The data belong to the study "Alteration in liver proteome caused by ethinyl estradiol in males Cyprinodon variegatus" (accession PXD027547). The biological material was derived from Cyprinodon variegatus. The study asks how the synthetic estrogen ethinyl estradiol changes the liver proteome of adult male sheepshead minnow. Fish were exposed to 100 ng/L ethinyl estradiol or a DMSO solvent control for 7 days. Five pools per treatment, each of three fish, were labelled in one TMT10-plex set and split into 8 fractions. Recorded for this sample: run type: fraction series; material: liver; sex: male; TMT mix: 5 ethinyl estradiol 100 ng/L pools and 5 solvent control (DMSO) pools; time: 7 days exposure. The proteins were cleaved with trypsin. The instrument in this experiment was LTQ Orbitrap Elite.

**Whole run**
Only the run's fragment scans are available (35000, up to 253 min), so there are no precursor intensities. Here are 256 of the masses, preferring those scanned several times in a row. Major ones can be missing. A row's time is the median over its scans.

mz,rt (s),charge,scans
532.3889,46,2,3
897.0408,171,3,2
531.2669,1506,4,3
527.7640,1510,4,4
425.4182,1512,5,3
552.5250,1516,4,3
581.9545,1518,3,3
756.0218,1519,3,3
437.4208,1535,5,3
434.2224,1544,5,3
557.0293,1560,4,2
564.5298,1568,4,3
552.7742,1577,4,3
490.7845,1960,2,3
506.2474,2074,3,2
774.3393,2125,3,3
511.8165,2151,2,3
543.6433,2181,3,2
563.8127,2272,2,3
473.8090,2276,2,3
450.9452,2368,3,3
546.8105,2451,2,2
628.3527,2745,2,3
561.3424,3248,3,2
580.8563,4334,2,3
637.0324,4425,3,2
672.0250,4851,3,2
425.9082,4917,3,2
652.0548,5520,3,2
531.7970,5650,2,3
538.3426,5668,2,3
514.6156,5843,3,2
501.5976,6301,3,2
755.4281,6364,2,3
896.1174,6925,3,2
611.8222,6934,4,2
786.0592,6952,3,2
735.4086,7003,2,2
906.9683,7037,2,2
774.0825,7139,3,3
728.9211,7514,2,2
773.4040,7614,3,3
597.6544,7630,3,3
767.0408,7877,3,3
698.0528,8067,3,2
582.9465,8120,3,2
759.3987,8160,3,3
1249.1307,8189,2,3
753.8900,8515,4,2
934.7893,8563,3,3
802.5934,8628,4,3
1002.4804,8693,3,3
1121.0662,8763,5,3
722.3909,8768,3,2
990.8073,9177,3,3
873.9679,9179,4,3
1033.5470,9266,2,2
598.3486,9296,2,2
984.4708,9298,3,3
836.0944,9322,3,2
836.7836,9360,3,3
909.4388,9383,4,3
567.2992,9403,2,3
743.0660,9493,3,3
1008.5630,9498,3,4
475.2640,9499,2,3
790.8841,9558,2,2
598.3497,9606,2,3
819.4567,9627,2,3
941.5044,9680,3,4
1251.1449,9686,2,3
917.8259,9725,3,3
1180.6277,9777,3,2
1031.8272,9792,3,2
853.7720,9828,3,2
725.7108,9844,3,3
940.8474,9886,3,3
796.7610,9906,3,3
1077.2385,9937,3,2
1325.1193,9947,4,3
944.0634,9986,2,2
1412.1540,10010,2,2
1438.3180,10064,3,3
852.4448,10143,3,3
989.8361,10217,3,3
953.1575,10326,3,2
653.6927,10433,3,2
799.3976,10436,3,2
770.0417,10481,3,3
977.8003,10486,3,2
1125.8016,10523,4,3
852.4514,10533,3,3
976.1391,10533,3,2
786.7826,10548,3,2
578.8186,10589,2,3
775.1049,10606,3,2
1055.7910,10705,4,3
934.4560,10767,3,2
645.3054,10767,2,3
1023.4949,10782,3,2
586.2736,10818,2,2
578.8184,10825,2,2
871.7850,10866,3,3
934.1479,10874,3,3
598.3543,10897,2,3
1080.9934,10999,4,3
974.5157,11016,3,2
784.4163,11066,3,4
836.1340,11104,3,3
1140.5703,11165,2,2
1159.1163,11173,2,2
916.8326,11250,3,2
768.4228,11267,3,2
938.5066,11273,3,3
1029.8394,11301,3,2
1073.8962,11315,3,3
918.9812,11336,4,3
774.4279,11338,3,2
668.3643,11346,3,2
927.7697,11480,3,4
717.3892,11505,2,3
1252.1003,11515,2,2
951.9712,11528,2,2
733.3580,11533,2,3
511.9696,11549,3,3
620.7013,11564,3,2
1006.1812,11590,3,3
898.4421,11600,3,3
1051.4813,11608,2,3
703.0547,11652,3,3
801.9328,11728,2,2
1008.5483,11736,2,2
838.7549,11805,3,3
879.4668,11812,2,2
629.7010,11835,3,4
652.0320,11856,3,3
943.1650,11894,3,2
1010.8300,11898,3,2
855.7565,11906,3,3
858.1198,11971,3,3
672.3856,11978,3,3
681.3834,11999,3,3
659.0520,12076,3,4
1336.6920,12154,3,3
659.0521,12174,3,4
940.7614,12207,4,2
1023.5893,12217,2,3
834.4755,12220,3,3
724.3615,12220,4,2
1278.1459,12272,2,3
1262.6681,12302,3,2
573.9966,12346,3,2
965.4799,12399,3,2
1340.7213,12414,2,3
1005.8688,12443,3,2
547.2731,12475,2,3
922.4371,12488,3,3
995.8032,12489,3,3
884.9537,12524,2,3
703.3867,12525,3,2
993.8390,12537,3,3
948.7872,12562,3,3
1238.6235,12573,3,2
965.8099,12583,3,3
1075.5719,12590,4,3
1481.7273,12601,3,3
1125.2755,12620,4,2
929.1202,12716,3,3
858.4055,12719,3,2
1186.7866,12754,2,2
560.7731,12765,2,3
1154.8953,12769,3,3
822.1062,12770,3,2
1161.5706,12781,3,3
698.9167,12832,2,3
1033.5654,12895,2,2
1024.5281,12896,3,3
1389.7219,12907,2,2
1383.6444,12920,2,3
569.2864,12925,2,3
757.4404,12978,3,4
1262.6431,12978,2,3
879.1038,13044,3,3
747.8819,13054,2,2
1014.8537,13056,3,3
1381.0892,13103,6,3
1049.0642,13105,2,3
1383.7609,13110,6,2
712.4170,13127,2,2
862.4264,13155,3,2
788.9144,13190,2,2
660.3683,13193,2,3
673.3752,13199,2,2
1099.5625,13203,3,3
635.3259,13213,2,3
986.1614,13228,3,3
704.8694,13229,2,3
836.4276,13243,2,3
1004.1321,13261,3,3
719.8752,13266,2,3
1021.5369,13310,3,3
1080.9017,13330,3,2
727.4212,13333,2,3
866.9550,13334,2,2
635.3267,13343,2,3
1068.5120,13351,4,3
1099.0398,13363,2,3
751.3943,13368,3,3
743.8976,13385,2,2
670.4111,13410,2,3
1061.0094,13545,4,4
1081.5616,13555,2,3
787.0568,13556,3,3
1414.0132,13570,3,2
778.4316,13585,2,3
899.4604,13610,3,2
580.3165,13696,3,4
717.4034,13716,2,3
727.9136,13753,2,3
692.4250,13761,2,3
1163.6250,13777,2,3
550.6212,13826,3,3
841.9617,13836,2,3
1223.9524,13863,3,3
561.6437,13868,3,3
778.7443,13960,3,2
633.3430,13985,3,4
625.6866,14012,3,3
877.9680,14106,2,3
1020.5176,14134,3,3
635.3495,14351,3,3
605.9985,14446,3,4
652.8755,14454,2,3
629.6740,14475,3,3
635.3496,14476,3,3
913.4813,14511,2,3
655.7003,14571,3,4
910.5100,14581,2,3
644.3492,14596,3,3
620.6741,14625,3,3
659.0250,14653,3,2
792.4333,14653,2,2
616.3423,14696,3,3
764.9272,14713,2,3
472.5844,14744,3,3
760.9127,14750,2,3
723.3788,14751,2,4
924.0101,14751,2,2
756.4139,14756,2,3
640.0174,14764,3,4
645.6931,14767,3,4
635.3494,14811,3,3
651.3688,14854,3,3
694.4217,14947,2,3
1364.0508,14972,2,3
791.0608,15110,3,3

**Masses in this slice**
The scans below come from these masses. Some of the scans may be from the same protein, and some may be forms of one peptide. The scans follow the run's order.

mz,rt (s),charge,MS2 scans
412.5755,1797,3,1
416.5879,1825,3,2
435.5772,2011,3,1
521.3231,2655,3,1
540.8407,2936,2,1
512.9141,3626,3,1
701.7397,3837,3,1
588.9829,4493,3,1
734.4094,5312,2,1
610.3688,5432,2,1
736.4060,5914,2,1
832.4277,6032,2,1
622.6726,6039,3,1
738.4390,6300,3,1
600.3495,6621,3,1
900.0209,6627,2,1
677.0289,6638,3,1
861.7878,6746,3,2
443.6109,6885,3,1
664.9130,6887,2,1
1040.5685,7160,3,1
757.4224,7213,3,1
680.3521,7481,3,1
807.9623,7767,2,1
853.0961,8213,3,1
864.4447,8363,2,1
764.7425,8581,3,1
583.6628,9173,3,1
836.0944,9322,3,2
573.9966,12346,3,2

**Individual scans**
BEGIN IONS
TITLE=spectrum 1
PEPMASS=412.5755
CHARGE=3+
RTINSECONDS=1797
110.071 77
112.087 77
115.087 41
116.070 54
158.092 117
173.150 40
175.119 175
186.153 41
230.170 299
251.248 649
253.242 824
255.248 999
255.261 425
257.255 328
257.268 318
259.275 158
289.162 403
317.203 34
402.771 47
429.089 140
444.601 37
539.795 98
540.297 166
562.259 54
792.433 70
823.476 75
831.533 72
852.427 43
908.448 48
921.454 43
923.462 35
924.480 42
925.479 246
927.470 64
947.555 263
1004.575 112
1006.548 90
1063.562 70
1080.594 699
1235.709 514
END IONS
Candidate peptides:
1) (tmt)-SK(tmt)GTDGGR (0.90)
Source protein: Serine hydroxymethyltransferase (A0A3Q2EBC7)
Fragment ions:
  1235.709 precursor
  289.162 y3
  230.170 whole tag
  947.555 b5
  175.119 y1
  158.092 y1-NH3
  1004.575 b6
  112.087 immonium R-NH3
  562.259 y6
  317.203 b1

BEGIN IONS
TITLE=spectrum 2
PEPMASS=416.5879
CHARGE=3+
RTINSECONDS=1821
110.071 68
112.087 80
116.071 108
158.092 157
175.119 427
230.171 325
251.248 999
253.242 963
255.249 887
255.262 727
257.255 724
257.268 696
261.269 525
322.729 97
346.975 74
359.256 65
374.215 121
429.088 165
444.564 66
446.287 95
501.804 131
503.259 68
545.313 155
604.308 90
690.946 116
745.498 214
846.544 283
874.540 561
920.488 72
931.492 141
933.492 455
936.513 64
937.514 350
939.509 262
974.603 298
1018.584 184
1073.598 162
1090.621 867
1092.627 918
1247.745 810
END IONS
Candidate peptides:
1) (tmt)-GK(tmt)TEQAR (0.85)
2) another sequence or form (0.15)
Source protein: Pdgfa associated protein 1a (A0A3Q2GRW8)
Fragment ions:
  1247.745 precursor
  874.540 b4
  175.119 y1
  230.171 whole tag
  846.544 a4
  745.498 b3
  158.092 y1-NH3
  501.804 b5^2
  374.215 y3
  322.729 b2^2
  604.308 y5
  112.087 immonium R-NH3
  503.259 y4

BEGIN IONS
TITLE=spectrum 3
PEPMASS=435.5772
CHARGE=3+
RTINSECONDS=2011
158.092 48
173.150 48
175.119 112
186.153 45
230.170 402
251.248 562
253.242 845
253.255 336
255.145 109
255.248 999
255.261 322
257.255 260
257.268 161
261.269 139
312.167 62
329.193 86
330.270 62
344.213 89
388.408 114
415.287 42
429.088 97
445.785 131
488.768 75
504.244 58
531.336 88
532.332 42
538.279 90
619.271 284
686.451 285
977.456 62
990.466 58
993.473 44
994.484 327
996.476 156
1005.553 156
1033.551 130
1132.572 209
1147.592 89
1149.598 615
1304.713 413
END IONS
Candidate peptides:
1) (tmt)-NC(cam)DK(tmt)GPR (0.99)
Source protein: trypsin (A0A3Q2EB49)
Fragment ions:
  1304.713 precursor
  230.170 whole tag
  686.451 y4
  619.271 b3
  1005.553 a5
  1033.551 b5
  175.119 y1
  255.145 y2-NH3
  344.213 b1
  329.193 y3
  488.768 b4^2
  312.167 y3-NH3
  504.244 b2
  158.092 y1-NH3

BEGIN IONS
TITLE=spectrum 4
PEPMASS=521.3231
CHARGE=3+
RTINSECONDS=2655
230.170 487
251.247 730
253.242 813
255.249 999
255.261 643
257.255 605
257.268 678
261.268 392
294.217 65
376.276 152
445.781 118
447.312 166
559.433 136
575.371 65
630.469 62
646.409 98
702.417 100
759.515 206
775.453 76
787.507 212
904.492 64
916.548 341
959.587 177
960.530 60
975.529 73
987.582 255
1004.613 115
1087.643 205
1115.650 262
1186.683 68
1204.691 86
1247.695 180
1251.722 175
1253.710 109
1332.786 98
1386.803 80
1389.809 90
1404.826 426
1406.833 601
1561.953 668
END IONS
Candidate peptides:
1) (tmt)-K(tmt)AEEAQAK(tmt) (0.99)
Source protein: Pdgfa associated protein 1a (A0A3Q2GRW8)
Fragment ions:
  1561.953 precursor
  230.170 whole tag
  916.548 b4
  1115.650 b6
  987.582 b5
  787.507 b3
  759.515 a3
  1087.643 a6
  959.587 a5
  447.312 y2
  376.276 y1
  559.433 a1
  646.409 y4
  775.453 y5
  975.529 y7
  1186.683 b7
  575.371 y3
  294.217 b1^2
  904.492 y6
  630.469 a2

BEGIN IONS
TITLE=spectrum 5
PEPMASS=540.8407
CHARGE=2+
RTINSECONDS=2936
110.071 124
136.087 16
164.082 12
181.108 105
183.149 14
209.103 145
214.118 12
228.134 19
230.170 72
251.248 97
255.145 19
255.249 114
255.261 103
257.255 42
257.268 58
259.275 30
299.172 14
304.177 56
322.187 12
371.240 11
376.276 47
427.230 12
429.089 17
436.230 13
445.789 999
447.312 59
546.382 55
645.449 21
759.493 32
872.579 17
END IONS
Candidate peptides:
1) HALNVVAK(tmt) (0.99)
Source protein: Hydroxyacid-oxoacid transhydrogenase, mitochondrial (A0A3Q2EES6)
Fragment ions:
  209.103 b2
  110.071 immonium H
  181.108 a2
  230.170 whole tag
  447.312 y2
  304.177 b3-H2O
  546.382 y3
  376.276 y1
  759.493 y5
  645.449 y4
  872.579 y6
  299.172 ALN internal
  436.230 b4
  322.187 b3

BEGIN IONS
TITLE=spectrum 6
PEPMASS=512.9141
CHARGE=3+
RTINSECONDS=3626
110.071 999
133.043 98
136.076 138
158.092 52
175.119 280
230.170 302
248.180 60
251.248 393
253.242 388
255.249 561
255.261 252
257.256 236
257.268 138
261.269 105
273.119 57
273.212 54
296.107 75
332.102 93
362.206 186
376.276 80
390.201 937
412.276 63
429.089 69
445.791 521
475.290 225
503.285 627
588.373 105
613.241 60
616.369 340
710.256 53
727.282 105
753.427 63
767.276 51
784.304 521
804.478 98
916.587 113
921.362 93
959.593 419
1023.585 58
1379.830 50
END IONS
Candidate peptides:
1) (tmt)-C(cam)LLHGNC(cam)YDR (0.99)
Source protein: carnitine O-palmitoyltransferase (A0A3Q2D2D2)
Fragment ions:
  110.071 immonium H
  390.201 b1
  503.285 b2
  784.304 y6
  616.369 b3
  230.170 whole tag
  175.119 y1
  475.290 a2
  362.206 a1
  136.076 immonium Y
  588.373 a3
  727.282 y5
  133.043 immonium C(cam)
  332.102 GNC(cam) internal
  921.362 y7
  753.427 b4
  613.241 y4
  273.119 y2-NH3
  710.256 y5-NH3
  158.092 y1-NH3
  767.276 y6-NH3

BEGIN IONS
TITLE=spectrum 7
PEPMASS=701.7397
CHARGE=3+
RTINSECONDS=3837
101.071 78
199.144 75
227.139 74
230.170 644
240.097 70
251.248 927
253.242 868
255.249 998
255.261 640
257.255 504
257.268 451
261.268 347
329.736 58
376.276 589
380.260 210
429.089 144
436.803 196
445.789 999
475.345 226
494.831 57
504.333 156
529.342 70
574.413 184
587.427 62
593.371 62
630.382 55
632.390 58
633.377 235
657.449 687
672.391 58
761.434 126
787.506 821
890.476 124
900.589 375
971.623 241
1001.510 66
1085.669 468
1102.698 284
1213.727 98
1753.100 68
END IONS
Candidate peptides:
1) (tmt)-K(tmt)AELANQEQEQK(tmt) (0.99)
Source protein: Tubulin folding cofactor B (A0A3Q2CFH8)
Fragment ions:
  787.506 b3
  230.170 whole tag
  376.276 y1
  1085.669 b6
  900.589 b4
  971.623 b5
  633.377 y3
  504.333 y2
  761.434 y4
  890.476 y5
  1213.727 b7
  101.071 immonium Q
  1001.510 y6-NH3
  587.427 b1
  329.736 b2^2

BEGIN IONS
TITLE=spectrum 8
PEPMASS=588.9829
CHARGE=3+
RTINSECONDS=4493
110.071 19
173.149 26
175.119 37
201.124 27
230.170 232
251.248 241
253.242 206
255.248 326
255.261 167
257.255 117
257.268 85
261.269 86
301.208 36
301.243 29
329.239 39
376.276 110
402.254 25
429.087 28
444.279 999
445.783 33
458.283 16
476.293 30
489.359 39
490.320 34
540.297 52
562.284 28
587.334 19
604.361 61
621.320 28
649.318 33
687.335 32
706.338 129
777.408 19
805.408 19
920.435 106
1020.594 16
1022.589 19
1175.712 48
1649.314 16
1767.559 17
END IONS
Candidate peptides:
1) (tmt)-ATC(cam)SGVDLQNNK(tmt) (0.99)
Source protein: Alpha-2-macroglobulin bait region domain-containing protein (A0A3Q2CIB5)
Fragment ions:
  230.170 whole tag
  706.338 b5
  376.276 y1
  920.435 b7
  604.361 y3
  301.208 b1
  490.320 y2
  649.318 b4
  621.320 a4
  562.284 b3
  402.254 b2
  805.408 b6
  587.334 y3-NH3
  777.408 a6

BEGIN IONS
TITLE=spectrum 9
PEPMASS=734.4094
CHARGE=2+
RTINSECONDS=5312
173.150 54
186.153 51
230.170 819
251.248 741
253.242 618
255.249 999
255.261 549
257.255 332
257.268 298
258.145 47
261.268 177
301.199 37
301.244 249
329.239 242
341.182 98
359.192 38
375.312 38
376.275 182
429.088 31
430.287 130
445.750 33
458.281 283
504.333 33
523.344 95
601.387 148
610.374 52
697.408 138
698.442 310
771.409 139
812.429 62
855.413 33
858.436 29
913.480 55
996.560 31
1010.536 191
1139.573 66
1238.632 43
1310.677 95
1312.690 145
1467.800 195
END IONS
Candidate peptides:
1) (tmt)-VEPTDSSFK(tmt) (0.99)
Source protein: Hydroxyacid-oxoacid transhydrogenase, mitochondrial (A0A3Q2EES6)
Fragment ions:
  230.170 whole tag
  458.281 b2
  301.244 a1
  329.239 b1
  1467.800 precursor
  1010.536 y7
  376.275 y1
  771.409 b5
  697.408 y4
  430.287 a2
  523.344 y2
  1139.573 y8
  812.429 y5
  913.480 y6
  610.374 y3
  858.436 b6

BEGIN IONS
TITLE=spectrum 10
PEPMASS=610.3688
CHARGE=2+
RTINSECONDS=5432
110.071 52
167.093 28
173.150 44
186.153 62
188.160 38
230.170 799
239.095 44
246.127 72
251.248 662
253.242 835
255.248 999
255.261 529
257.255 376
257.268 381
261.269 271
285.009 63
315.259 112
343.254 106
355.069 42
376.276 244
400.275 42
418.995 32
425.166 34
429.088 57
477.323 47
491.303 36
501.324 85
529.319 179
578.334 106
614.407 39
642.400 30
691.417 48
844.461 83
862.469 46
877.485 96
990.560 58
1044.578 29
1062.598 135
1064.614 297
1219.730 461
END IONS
Candidate peptides:
1) (tmt)-LGEISDK(tmt) (0.99)
Source protein: Clathrin interactor 1a (A0A3Q2CV49)
Fragment ions:
  230.170 whole tag
  1219.730 precursor
  376.276 y1
  529.319 b3
  315.259 a1
  578.334 y3
  343.254 b1
  877.485 y6
  501.324 a3
  844.461 b6
  691.417 y4
  400.275 b2
  614.407 a4
  491.303 y2
  642.400 b4

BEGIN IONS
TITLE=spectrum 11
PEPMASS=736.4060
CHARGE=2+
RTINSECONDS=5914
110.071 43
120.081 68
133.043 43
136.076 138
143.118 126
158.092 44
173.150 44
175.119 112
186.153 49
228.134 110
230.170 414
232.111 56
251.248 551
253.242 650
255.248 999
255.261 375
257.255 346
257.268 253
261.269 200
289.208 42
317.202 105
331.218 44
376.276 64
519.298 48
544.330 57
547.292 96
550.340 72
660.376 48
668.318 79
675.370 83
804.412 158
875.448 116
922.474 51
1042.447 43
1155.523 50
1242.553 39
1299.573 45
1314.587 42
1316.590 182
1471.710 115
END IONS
Candidate peptides:
1) (tmt)-TSELFDSSK(tmt) (0.90)
Source protein: Tubulin folding cofactor B (A0A3Q2CFH8)
Fragment ions:
  230.170 whole tag
  547.292 b3
  550.340 y3
  120.081 immonium F
  376.276 y1
  922.474 b6
  660.376 b4
  519.298 a3
  331.218 b1

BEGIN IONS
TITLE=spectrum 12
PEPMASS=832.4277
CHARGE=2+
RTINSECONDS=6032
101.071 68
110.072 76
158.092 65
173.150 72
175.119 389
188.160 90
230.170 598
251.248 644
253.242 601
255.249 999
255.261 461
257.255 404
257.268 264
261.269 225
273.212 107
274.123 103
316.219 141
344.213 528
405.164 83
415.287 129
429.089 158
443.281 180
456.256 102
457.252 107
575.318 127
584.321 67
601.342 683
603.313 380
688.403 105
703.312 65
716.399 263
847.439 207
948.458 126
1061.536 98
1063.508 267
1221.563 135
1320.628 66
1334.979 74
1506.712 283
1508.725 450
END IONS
Candidate peptides:
1) (tmt)-NVC(cam)LMTDQNLAR (0.99)
Source protein: Hydroxyacid-oxoacid transhydrogenase, mitochondrial (A0A3Q2EES6)
Fragment ions:
  601.342 y5
  230.170 whole tag
  344.213 b1
  175.119 y1
  603.313 b3
  1063.508 b7
  716.399 b4
  847.439 b5
  443.281 b2
  316.219 a1
  1221.563 y10
  415.287 a2
  575.318 a3
  948.458 y8
  688.403 a4
  456.256 y4-NH3
  1061.536 y9
  405.164 C(cam)LM internal
  101.071 immonium Q
  584.321 y5-NH3
  1320.628 y11
  158.092 y1-NH3

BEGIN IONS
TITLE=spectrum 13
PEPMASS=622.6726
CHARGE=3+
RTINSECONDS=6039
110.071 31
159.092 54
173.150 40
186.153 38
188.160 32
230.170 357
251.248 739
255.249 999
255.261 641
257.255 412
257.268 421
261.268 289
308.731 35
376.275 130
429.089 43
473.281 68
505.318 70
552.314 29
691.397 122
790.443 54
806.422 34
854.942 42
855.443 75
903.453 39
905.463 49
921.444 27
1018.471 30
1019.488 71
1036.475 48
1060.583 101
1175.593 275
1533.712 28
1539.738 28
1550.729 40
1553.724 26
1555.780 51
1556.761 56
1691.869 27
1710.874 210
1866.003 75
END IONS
Candidate peptides:
1) (tmt)-GK(tmt)WDDDWEK(tmt) (0.99)
Source protein: Clathrin interactor 1a (A0A3Q2CV49)
Fragment ions:
  230.170 whole tag
  376.275 y1
  691.397 y3
  1060.583 b5
  1866.003 precursor
  505.318 y2
  473.281 b4^2
  159.092 immonium W
  1036.475 y6
  806.422 y4
  1018.471 y6-H2O
  921.444 y5

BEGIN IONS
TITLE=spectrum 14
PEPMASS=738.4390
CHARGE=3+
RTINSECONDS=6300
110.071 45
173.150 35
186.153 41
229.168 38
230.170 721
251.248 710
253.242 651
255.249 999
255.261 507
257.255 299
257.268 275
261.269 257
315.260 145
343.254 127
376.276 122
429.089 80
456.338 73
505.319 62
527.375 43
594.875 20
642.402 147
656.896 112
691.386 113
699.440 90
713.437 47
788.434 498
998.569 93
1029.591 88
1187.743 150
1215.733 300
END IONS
Candidate peptides:
1) (tmt)-ILADK(tmt)SEPLPGEEK(tmt) (0.99)
Source protein: carnitine O-palmitoyltransferase (A0A3Q2D2D2)
Fragment ions:
  230.170 whole tag
  788.434 y5
  1215.733 b7
  1187.743 a7
  642.402 b4
  315.260 a1
  343.254 b1
  376.276 y1
  691.386 y4
  656.896 b8^2
  998.569 y7
  456.338 b2
  505.319 y2
  713.437 b9^2
  527.375 b3

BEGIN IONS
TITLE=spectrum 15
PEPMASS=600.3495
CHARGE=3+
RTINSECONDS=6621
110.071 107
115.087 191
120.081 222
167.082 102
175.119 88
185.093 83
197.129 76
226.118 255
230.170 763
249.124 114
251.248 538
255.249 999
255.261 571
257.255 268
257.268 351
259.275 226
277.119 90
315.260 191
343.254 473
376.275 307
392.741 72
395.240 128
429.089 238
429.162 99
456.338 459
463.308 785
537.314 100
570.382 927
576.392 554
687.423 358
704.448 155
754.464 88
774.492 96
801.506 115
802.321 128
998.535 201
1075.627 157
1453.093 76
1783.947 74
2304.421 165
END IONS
Candidate peptides:
1) (tmt)-IINPSEDPQLSK(tmt) (0.99)
Source protein: 2-oxoisovalerate dehydrogenase subunit alpha (A0A3Q2FDY7)
Fragment ions:
  570.382 b3
  463.308 y2
  230.170 whole tag
  576.392 y3
  343.254 b1
  456.338 b2
  687.423 y4-NH3
  376.275 y1
  226.118 PQ internal
  998.535 b7
  315.260 a1
  704.448 y4
  801.506 y5
  167.082 PS-H2O internal
  429.162 PSED internal
  754.464 b5
  185.093 PS internal
  392.741 y5-NH3^2

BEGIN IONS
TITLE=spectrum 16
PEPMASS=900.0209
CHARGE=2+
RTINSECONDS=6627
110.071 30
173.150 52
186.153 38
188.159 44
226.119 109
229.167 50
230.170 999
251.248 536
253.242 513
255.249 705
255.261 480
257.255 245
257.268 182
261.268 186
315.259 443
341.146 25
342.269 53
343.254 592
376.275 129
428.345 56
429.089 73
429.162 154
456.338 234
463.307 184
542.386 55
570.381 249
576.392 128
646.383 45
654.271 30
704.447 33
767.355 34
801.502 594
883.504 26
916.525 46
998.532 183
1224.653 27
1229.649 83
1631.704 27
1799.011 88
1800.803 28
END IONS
Same neutral mass as scan 15, at another charge and at about the same time. Recurring here: that scan's b2, b3, b7, y1, y2, y3, y4 and y5.
Candidate peptides:
1) (tmt)-IINPSEDPQLSK(tmt) (0.99)
Source protein: 2-oxoisovalerate dehydrogenase subunit alpha (A0A3Q2FDY7)
Fragment ions:
  230.170 whole tag
  801.502 y5
  343.254 b1
  315.259 a1
  570.381 b3
  456.338 b2
  463.307 y2
  998.532 b7
  429.162 PSED internal
  376.275 y1
  576.392 y3
  1229.649 y9
  428.345 a2
  542.386 a3
  916.525 y6
  704.447 y4
  654.271 PSEDPQ internal
  883.504 b6
  341.146 DPQ internal

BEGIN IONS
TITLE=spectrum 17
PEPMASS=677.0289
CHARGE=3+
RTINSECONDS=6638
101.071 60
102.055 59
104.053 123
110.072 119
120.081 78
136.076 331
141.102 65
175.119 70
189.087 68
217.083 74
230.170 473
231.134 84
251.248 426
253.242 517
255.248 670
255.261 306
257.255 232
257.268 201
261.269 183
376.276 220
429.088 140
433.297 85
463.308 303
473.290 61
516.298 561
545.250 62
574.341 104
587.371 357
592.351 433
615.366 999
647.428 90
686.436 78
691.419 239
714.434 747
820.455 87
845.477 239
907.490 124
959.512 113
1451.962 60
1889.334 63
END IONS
Candidate peptides:
1) (tmt)-ATNVVMNYSEVESK(tmt) (0.99)
Source protein: Clathrin interactor 1a (A0A3Q2CV49)
Fragment ions:
  615.366 b4
  714.434 b5
  516.298 b3
  230.170 whole tag
  592.351 y3
  587.371 a4
  136.076 immonium Y
  463.308 y2
  845.477 b6
  691.419 y4
  376.276 y1
  907.490 y6
  104.053 immonium M
  959.512 b7
  574.341 y3-H2O
  820.455 y5
  686.436 a5
  217.083 SE internal
  189.087 SE-CO internal
  102.055 immonium E

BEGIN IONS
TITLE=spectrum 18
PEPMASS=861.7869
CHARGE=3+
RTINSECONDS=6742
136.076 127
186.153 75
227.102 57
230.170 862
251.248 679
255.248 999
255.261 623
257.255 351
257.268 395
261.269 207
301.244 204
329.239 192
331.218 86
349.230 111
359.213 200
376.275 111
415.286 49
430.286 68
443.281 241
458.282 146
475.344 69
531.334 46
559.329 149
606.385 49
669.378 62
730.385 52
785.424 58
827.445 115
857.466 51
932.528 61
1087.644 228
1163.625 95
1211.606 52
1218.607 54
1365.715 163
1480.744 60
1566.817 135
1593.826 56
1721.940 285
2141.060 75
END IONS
Candidate peptides:
1) (tmt)-VNPETGYIDYDK(tmt)LQENAR (0.99)
Source protein: Serine hydroxymethyltransferase (A0A3Q2EBC7)
Fragment ions:
  230.170 whole tag
  443.281 b2
  1087.644 y7
  301.244 a1
  329.239 b1
  1365.715 y9
  136.076 immonium Y
  827.445 b6
  2141.060 y16
  669.378 b4
  1480.744 y10
  1593.826 y11
  1218.607 b9
  730.385 y6
  415.286 a2

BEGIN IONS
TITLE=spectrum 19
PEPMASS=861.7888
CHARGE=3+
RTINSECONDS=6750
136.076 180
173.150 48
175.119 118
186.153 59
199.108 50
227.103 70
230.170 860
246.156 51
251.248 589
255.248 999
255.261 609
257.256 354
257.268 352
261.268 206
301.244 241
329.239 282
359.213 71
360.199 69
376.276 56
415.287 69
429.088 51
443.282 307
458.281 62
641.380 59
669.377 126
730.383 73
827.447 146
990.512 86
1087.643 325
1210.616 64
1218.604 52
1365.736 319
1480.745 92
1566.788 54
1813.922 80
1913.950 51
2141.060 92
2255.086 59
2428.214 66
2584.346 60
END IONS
Same precursor as scan 18 and at about the same time. Recurring here: that scan's b1, b2, b4, b6, y6, y7, y9 and y16.
Candidate peptides:
1) (tmt)-VNPETGYIDYDK(tmt)LQENAR (0.99)
Source protein: Serine hydroxymethyltransferase (A0A3Q2EBC7)
Fragment ions:
  230.170 whole tag
  1087.643 y7
  1365.736 y9
  443.282 b2
  329.239 b1
  301.244 a1
  136.076 immonium Y
  827.447 b6
  669.377 b4
  175.119 y1
  2141.060 y16
  990.512 b7
  1813.922 y13
  730.383 y6
  415.287 a2
  360.199 y3
  641.380 a4
  246.156 y2

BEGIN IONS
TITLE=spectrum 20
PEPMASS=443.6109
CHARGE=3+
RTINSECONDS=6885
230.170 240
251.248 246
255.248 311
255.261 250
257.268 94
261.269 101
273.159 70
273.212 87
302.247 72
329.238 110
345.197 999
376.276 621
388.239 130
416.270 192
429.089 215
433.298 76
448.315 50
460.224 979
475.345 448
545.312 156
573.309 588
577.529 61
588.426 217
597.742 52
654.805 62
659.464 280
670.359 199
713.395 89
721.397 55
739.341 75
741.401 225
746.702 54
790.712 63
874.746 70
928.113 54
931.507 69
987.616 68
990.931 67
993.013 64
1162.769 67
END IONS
Candidate peptides:
1) (tmt)-DDIPALVK(tmt) (0.99)
Source protein: Hydroxyacid-oxoacid transhydrogenase, mitochondrial (A0A3Q2EES6)
Fragment ions:
  345.197 b1
  460.224 b2
  376.276 y1
  573.309 b3
  475.345 y2
  659.464 y4
  230.170 whole tag
  741.401 b5
  588.426 y3
  670.359 b4
  545.312 a3

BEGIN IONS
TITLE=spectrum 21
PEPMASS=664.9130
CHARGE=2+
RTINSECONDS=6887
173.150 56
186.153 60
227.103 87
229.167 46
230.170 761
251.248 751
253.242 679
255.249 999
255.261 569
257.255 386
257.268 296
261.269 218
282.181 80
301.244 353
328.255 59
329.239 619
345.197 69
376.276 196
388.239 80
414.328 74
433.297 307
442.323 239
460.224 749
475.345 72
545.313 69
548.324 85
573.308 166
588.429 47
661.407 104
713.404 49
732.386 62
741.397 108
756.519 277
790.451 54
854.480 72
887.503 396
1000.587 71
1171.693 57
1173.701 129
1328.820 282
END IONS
The same neutral mass as scan 20, in a different charge state and at about the same time. Shared peaks include that scan's b1, b2, b3, b5, y1, y2 and y3.
Candidate peptides:
1) (tmt)-DDIPALVK(tmt) (0.99)
Source protein: Hydroxyacid-oxoacid transhydrogenase, mitochondrial (A0A3Q2EES6)
Fragment ions:
  230.170 whole tag
  460.224 b2
  1328.820 precursor
  756.519 y5
  376.276 y1
  573.308 b3
  741.397 b5
  475.345 y2
  854.480 b6
  345.197 b1
  545.313 a3
  713.404 a5
  588.429 y3

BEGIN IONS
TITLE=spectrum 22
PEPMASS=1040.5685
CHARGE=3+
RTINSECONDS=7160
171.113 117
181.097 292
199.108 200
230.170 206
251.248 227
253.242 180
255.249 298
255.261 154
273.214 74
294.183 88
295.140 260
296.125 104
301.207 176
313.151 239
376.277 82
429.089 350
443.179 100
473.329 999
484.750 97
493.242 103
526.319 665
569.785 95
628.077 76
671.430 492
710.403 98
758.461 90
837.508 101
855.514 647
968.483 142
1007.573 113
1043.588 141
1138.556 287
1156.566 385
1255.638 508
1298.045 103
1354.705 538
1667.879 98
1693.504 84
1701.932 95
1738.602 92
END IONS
Candidate peptides:
1) (tmt)-APQPSEETSVVPTNPTIVSTPSPTPK(tmt) (0.99)
Source protein: trypsin (A0A3Q2EB49)
Fragment ions:
  473.329 y2
  526.319 b3
  855.514 y6
  1354.705 b11
  1255.638 b10
  671.430 y4
  1156.566 b9
  181.097 PT-H2O internal
  1138.556 b9-H2O
  295.140 QPS-H2O internal
  313.151 QPS internal
  230.170 whole tag
  199.108 PT internal
  301.207 b1
  968.483 b7
  1043.588 y8
  171.113 PT-CO internal
  837.508 y6-H2O
  443.179 PSEE internal
  710.403 b5
  758.461 y5
  376.277 y1
  273.214 a1

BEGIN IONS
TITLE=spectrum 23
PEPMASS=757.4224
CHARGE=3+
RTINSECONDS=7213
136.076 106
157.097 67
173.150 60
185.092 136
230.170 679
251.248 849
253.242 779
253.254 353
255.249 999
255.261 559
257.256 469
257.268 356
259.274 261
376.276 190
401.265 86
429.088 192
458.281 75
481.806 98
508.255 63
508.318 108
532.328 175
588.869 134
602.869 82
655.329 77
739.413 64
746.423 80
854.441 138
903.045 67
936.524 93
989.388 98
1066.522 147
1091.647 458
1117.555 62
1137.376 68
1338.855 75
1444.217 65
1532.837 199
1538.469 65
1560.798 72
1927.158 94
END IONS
Candidate peptides:
1) (tmt)-VEK(tmt)FELPDDAYEK(tmt) (0.99)
Source protein: Tubulin folding cofactor B (A0A3Q2CFH8)
Fragment ions:
  230.170 whole tag
  1091.647 b5
  376.276 y1
  1066.522 y7
  854.441 y5
  136.076 immonium Y
  481.806 b4^2
  602.869 b6^2
  458.281 b2
  739.413 y4

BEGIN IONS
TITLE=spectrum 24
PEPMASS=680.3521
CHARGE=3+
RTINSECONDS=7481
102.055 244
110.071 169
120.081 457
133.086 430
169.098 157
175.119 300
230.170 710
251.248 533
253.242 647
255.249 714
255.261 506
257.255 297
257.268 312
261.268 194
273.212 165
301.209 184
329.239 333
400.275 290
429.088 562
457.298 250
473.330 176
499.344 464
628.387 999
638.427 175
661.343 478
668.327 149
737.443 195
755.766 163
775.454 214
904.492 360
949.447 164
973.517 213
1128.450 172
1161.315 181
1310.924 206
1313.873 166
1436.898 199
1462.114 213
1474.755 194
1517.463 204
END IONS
Candidate peptides:
1) (tmt)-VAVEFESVSNSPGFNAR (0.99)
Source protein: Caspase-3 (A0A3Q2CR90)
Fragment ions:
  628.387 b4
  230.170 whole tag
  661.343 y6
  499.344 b3
  120.081 immonium F
  904.492 b6
  329.239 b1
  175.119 y1
  400.275 b2
  102.055 immonium E
  775.454 b5
  973.517 b7-H2O
  949.447 y9

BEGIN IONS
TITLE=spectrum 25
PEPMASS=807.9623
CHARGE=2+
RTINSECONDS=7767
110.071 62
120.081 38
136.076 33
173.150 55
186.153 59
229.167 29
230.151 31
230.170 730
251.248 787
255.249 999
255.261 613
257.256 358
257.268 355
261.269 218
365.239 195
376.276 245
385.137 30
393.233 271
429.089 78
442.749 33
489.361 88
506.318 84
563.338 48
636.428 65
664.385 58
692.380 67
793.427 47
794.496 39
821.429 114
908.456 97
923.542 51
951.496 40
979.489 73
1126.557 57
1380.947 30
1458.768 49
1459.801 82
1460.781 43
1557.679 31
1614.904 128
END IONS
Candidate peptides:
1) (tmt)-YLGEESAFLK(tmt) (0.99)
Source protein: carnitine O-palmitoyltransferase (A0A3Q2D2D2)
Fragment ions:
  230.170 whole tag
  393.233 b1
  376.276 y1
  365.239 a1
  1614.904 precursor
  821.429 b5
  908.456 b6
  489.361 y2
  506.318 b2
  979.489 b7
  692.380 b4
  636.428 y3
  664.385 a4
  1126.557 b8
  923.542 y6
  563.338 b3
  793.427 a5
  951.496 a7
  794.496 y5
  120.081 immonium F
  136.076 immonium Y

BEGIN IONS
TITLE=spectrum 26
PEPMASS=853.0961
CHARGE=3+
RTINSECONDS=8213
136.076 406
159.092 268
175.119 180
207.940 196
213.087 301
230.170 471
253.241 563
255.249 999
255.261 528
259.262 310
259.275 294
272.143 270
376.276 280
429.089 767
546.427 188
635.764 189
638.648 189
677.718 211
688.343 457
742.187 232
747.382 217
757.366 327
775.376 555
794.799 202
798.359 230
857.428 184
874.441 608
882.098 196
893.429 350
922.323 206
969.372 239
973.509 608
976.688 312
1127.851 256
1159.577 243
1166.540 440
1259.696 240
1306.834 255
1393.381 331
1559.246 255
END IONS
Candidate peptides:
1) (tmt)-ENNTSVVYGVVSWGDQC(cam)GK(tmt) (0.90)
Source protein: trypsin (A0A3Q2EB49)
Fragment ions:
  874.441 b6
  973.509 b7
  775.376 b5
  230.170 whole tag
  688.343 b4
  1166.540 y8
  136.076 immonium Y
  893.429 y6
  757.366 b5-H2O
  376.276 y1
  159.092 immonium W
  747.382 a5

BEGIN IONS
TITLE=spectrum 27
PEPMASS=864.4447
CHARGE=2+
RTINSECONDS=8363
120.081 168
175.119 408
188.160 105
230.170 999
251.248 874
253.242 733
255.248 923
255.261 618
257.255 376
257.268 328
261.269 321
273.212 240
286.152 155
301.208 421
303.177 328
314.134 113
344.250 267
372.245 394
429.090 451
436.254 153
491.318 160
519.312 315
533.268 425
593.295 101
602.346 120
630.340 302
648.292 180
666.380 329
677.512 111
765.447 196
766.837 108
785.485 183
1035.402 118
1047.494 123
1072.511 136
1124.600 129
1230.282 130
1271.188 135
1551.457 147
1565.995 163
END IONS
Candidate peptides:
1) (tmt)-AAFFVSLDDTEQR (0.99)
Source protein: carnitine O-palmitoyltransferase (A0A3Q2D2D2)
Fragment ions:
  230.170 whole tag
  533.268 y4
  301.208 b1
  175.119 y1
  372.245 b2
  666.380 b4
  303.177 y2
  519.312 b3
  344.250 a2
  273.212 a1
  765.447 b5
  648.292 y5
  120.081 immonium F
  491.318 a3
  286.152 y2-NH3

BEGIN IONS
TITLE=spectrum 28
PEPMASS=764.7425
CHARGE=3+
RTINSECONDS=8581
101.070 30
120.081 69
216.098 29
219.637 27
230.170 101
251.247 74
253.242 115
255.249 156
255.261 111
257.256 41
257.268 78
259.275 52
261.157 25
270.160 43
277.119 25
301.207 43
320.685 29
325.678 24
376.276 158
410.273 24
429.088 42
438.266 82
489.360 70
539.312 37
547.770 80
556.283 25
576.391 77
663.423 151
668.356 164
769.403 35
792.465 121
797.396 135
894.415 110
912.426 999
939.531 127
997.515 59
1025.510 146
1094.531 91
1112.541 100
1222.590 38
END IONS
Candidate peptides:
1) (tmt)-AHTEEDLSQLFESSLK(tmt) (0.99)
Source protein: Hydroxyacid-oxoacid transhydrogenase, mitochondrial (A0A3Q2EES6)
Fragment ions:
  912.426 b6
  668.356 b4
  376.276 y1
  663.423 y4
  1025.510 b7
  797.396 b5
  939.531 y6
  792.465 y5
  894.415 b6-H2O
  230.170 whole tag
  1112.541 b8
  1094.531 b8-H2O
  438.266 b2
  547.770 b8-H2O^2
  576.391 y3
  489.360 y2
  120.081 immonium F
  997.515 a7
  301.207 b1
  270.160 b3^2
  1222.590 b9-H2O
  539.312 b3
  769.403 a5
  101.070 immonium Q
  216.098 SQ internal
  219.637 b2^2
  261.157 b3-H2O^2
  277.119 FE internal
  325.678 b4-H2O^2
  410.273 a2

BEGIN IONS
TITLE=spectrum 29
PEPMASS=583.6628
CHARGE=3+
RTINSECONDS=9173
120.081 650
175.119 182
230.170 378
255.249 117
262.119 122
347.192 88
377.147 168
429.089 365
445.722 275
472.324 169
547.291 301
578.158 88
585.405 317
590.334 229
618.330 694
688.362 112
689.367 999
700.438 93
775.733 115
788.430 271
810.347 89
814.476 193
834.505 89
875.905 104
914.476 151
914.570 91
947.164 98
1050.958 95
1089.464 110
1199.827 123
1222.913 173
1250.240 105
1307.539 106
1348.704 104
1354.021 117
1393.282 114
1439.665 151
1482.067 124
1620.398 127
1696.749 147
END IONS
Candidate peptides:
1) (tmt)-ETSAAVFNDIALLR (0.99)
Source protein: trypsin (A0A3Q2EB49)
Fragment ions:
  689.367 b5
  618.330 b4
  120.081 immonium F
  230.170 whole tag
  585.405 y5
  547.291 b3
  788.430 b6
  590.334 a4
  814.476 y7
  175.119 y1
  472.324 y4
  377.147 FND internal
  262.119 FN internal
  1348.704 b11
  700.438 y6

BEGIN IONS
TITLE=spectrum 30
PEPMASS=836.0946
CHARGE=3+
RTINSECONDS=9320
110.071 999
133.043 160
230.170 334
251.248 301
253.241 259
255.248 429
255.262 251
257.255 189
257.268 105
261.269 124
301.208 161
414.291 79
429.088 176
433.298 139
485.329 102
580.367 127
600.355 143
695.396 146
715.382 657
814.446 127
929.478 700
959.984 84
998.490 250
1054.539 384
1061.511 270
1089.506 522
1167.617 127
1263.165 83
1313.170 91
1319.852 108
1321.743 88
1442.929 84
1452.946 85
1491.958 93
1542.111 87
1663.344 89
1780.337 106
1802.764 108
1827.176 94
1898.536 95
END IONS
Candidate peptides:
1) (tmt)-ALADDVDC(cam)HIIPFDDFGK(tmt) (0.99)
Source protein: carnitine O-palmitoyltransferase (A0A3Q2D2D2)
Fragment ions:
  110.071 immonium H
  929.478 b7
  715.382 b5
  1089.506 b8
  1054.539 y7
  230.170 whole tag
  1061.511 a8
  301.208 b1
  133.043 immonium C(cam)
  695.396 y4
  600.355 b4
  433.298 y2
  814.446 b6
  580.367 y3
  1167.617 y8
  485.329 b3
  414.291 b2

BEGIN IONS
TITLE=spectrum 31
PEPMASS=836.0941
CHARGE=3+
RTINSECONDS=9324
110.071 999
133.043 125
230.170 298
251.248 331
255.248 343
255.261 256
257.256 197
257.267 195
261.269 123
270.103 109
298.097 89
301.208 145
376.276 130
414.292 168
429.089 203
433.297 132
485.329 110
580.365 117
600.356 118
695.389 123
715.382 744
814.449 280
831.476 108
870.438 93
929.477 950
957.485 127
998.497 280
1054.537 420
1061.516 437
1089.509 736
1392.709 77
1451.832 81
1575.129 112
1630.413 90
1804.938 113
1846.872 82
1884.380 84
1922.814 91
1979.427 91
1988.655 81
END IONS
The same precursor as scan 30 and at about the same time. Recurring here: that scan's b5, b6, b7, b8, y2, y3, y4 and y7.
Candidate peptides:
1) (tmt)-ALADDVDC(cam)HIIPFDDFGK(tmt) (0.99)
Source protein: carnitine O-palmitoyltransferase (A0A3Q2D2D2)
Fragment ions:
  110.071 immonium H
  929.477 b7
  715.382 b5
  1089.509 b8
  1061.516 a8
  1054.537 y7
  230.170 whole tag
  814.449 b6
  414.292 b2
  301.208 b1
  433.297 y2
  376.276 y1
  957.485 y6
  133.043 immonium C(cam)
  695.389 y4
  600.356 b4
  580.365 y3
  485.329 b3
  270.103 C(cam)H-CO internal
  298.097 C(cam)H internal

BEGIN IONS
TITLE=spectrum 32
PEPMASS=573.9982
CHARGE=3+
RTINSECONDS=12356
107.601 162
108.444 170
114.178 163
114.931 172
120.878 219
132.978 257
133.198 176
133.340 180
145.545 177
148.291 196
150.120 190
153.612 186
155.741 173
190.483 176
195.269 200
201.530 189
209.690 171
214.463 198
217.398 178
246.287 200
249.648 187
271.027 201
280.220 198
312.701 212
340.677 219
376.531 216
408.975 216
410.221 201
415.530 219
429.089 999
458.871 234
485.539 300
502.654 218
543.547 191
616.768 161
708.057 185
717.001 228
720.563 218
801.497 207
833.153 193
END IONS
Candidate peptides: unidentified

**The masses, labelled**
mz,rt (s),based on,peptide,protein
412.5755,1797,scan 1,(tmt)-SK(tmt)GTDGGR,Serine hydroxymethyltransferase (A0A3Q2EBC7)
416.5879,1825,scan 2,(tmt)-GK(tmt)TEQAR,Pdgfa associated protein 1a (A0A3Q2GRW8)
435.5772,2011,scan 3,(tmt)-NC(cam)DK(tmt)GPR,trypsin (A0A3Q2EB49)
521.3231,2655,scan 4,(tmt)-K(tmt)AEEAQAK(tmt),Pdgfa associated protein 1a (A0A3Q2GRW8)
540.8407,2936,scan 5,HALNVVAK(tmt),"Hydroxyacid-oxoacid transhydrogenase, mitochondrial (A0A3Q2EES6)"
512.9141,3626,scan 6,(tmt)-C(cam)LLHGNC(cam)YDR,carnitine O-palmitoyltransferase (A0A3Q2D2D2)
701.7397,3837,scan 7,(tmt)-K(tmt)AELANQEQEQK(tmt),Tubulin folding cofactor B (A0A3Q2CFH8)
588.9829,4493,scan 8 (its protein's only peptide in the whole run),(tmt)-ATC(cam)SGVDLQNNK(tmt),Alpha-2-macroglobulin bait region domain-containing protein (A0A3Q2CIB5) (rests on one peptide)
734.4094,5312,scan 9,(tmt)-VEPTDSSFK(tmt),"Hydroxyacid-oxoacid transhydrogenase, mitochondrial (A0A3Q2EES6)"
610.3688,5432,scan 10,(tmt)-LGEISDK(tmt),Clathrin interactor 1a (A0A3Q2CV49)
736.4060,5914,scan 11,(tmt)-TSELFDSSK(tmt),Tubulin folding cofactor B (A0A3Q2CFH8)
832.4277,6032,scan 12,(tmt)-NVC(cam)LMTDQNLAR,"Hydroxyacid-oxoacid transhydrogenase, mitochondrial (A0A3Q2EES6)"
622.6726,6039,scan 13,(tmt)-GK(tmt)WDDDWEK(tmt),Clathrin interactor 1a (A0A3Q2CV49)
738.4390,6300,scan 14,(tmt)-ILADK(tmt)SEPLPGEEK(tmt),carnitine O-palmitoyltransferase (A0A3Q2D2D2)
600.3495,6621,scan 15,(tmt)-IINPSEDPQLSK(tmt),2-oxoisovalerate dehydrogenase subunit alpha (A0A3Q2FDY7)
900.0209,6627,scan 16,(tmt)-IINPSEDPQLSK(tmt),2-oxoisovalerate dehydrogenase subunit alpha (A0A3Q2FDY7)
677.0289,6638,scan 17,(tmt)-ATNVVMNYSEVESK(tmt),Clathrin interactor 1a (A0A3Q2CV49)
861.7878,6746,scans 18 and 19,(tmt)-VNPETGYIDYDK(tmt)LQENAR,Serine hydroxymethyltransferase (A0A3Q2EBC7)
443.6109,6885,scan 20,(tmt)-DDIPALVK(tmt),"Hydroxyacid-oxoacid transhydrogenase, mitochondrial (A0A3Q2EES6)"
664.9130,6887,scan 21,(tmt)-DDIPALVK(tmt),"Hydroxyacid-oxoacid transhydrogenase, mitochondrial (A0A3Q2EES6)"
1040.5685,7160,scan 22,(tmt)-APQPSEETSVVPTNPTIVSTPSPTPK(tmt),trypsin (A0A3Q2EB49)
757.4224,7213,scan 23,(tmt)-VEK(tmt)FELPDDAYEK(tmt),Tubulin folding cofactor B (A0A3Q2CFH8)
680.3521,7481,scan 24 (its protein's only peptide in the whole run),(tmt)-VAVEFESVSNSPGFNAR,Caspase-3 (A0A3Q2CR90) (rests on one peptide)
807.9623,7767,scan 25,(tmt)-YLGEESAFLK(tmt),carnitine O-palmitoyltransferase (A0A3Q2D2D2)
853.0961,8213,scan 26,(tmt)-ENNTSVVYGVVSWGDQC(cam)GK(tmt),trypsin (A0A3Q2EB49)
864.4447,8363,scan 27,(tmt)-AAFFVSLDDTEQR,carnitine O-palmitoyltransferase (A0A3Q2D2D2)
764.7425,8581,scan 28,(tmt)-AHTEEDLSQLFESSLK(tmt),"Hydroxyacid-oxoacid transhydrogenase, mitochondrial (A0A3Q2EES6)"
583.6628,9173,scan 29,(tmt)-ETSAAVFNDIALLR,trypsin (A0A3Q2EB49)
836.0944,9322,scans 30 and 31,(tmt)-ALADDVDC(cam)HIIPFDDFGK(tmt),carnitine O-palmitoyltransferase (A0A3Q2D2D2)
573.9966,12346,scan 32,unlabelled,-

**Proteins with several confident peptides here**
- Scans 1, 18 and 19: 2 peptides of Serine hydroxymethyltransferase (A0A3Q2EBC7). These scans cover residues 173-190 and 363-370 of its 482 residues.
- Scans 2 and 4: 2 peptides of Pdgfa associated protein 1a (A0A3Q2GRW8). These scans cover residues 117-123 and 148-155 of its 156 residues.
- Scans 3, 22, 26 and 29: 4 peptides of trypsin (A0A3Q2EB49). These scans cover residues 165-171, 356-381, 485-498 and 599-617 of its 642 residues.
- Scans 5, 9, 12, 20, 21 and 28: 5 peptides of Hydroxyacid-oxoacid transhydrogenase, mitochondrial (A0A3Q2EES6). These scans cover residues 27-38, 64-72, 237-244, 380-387 and 402-417 of its 419 residues.
- Scans 6, 14, 25, 27, 30 and 31: 5 peptides of carnitine O-palmitoyltransferase (A0A3Q2D2D2). These scans cover residues 366-379, 414-426, 442-451, 538-555 and 664-673 of its 771 residues.
- Scans 7, 11 and 23: 3 peptides of Tubulin folding cofactor B (A0A3Q2CFH8). These scans cover residues 96-117 and 143-154 of its 245 residues.
- Scans 10, 13 and 17: 3 peptides of Clathrin interactor 1a (A0A3Q2CV49). These scans cover residues 14-27, 184-192 and 203-209 of its 615 residues.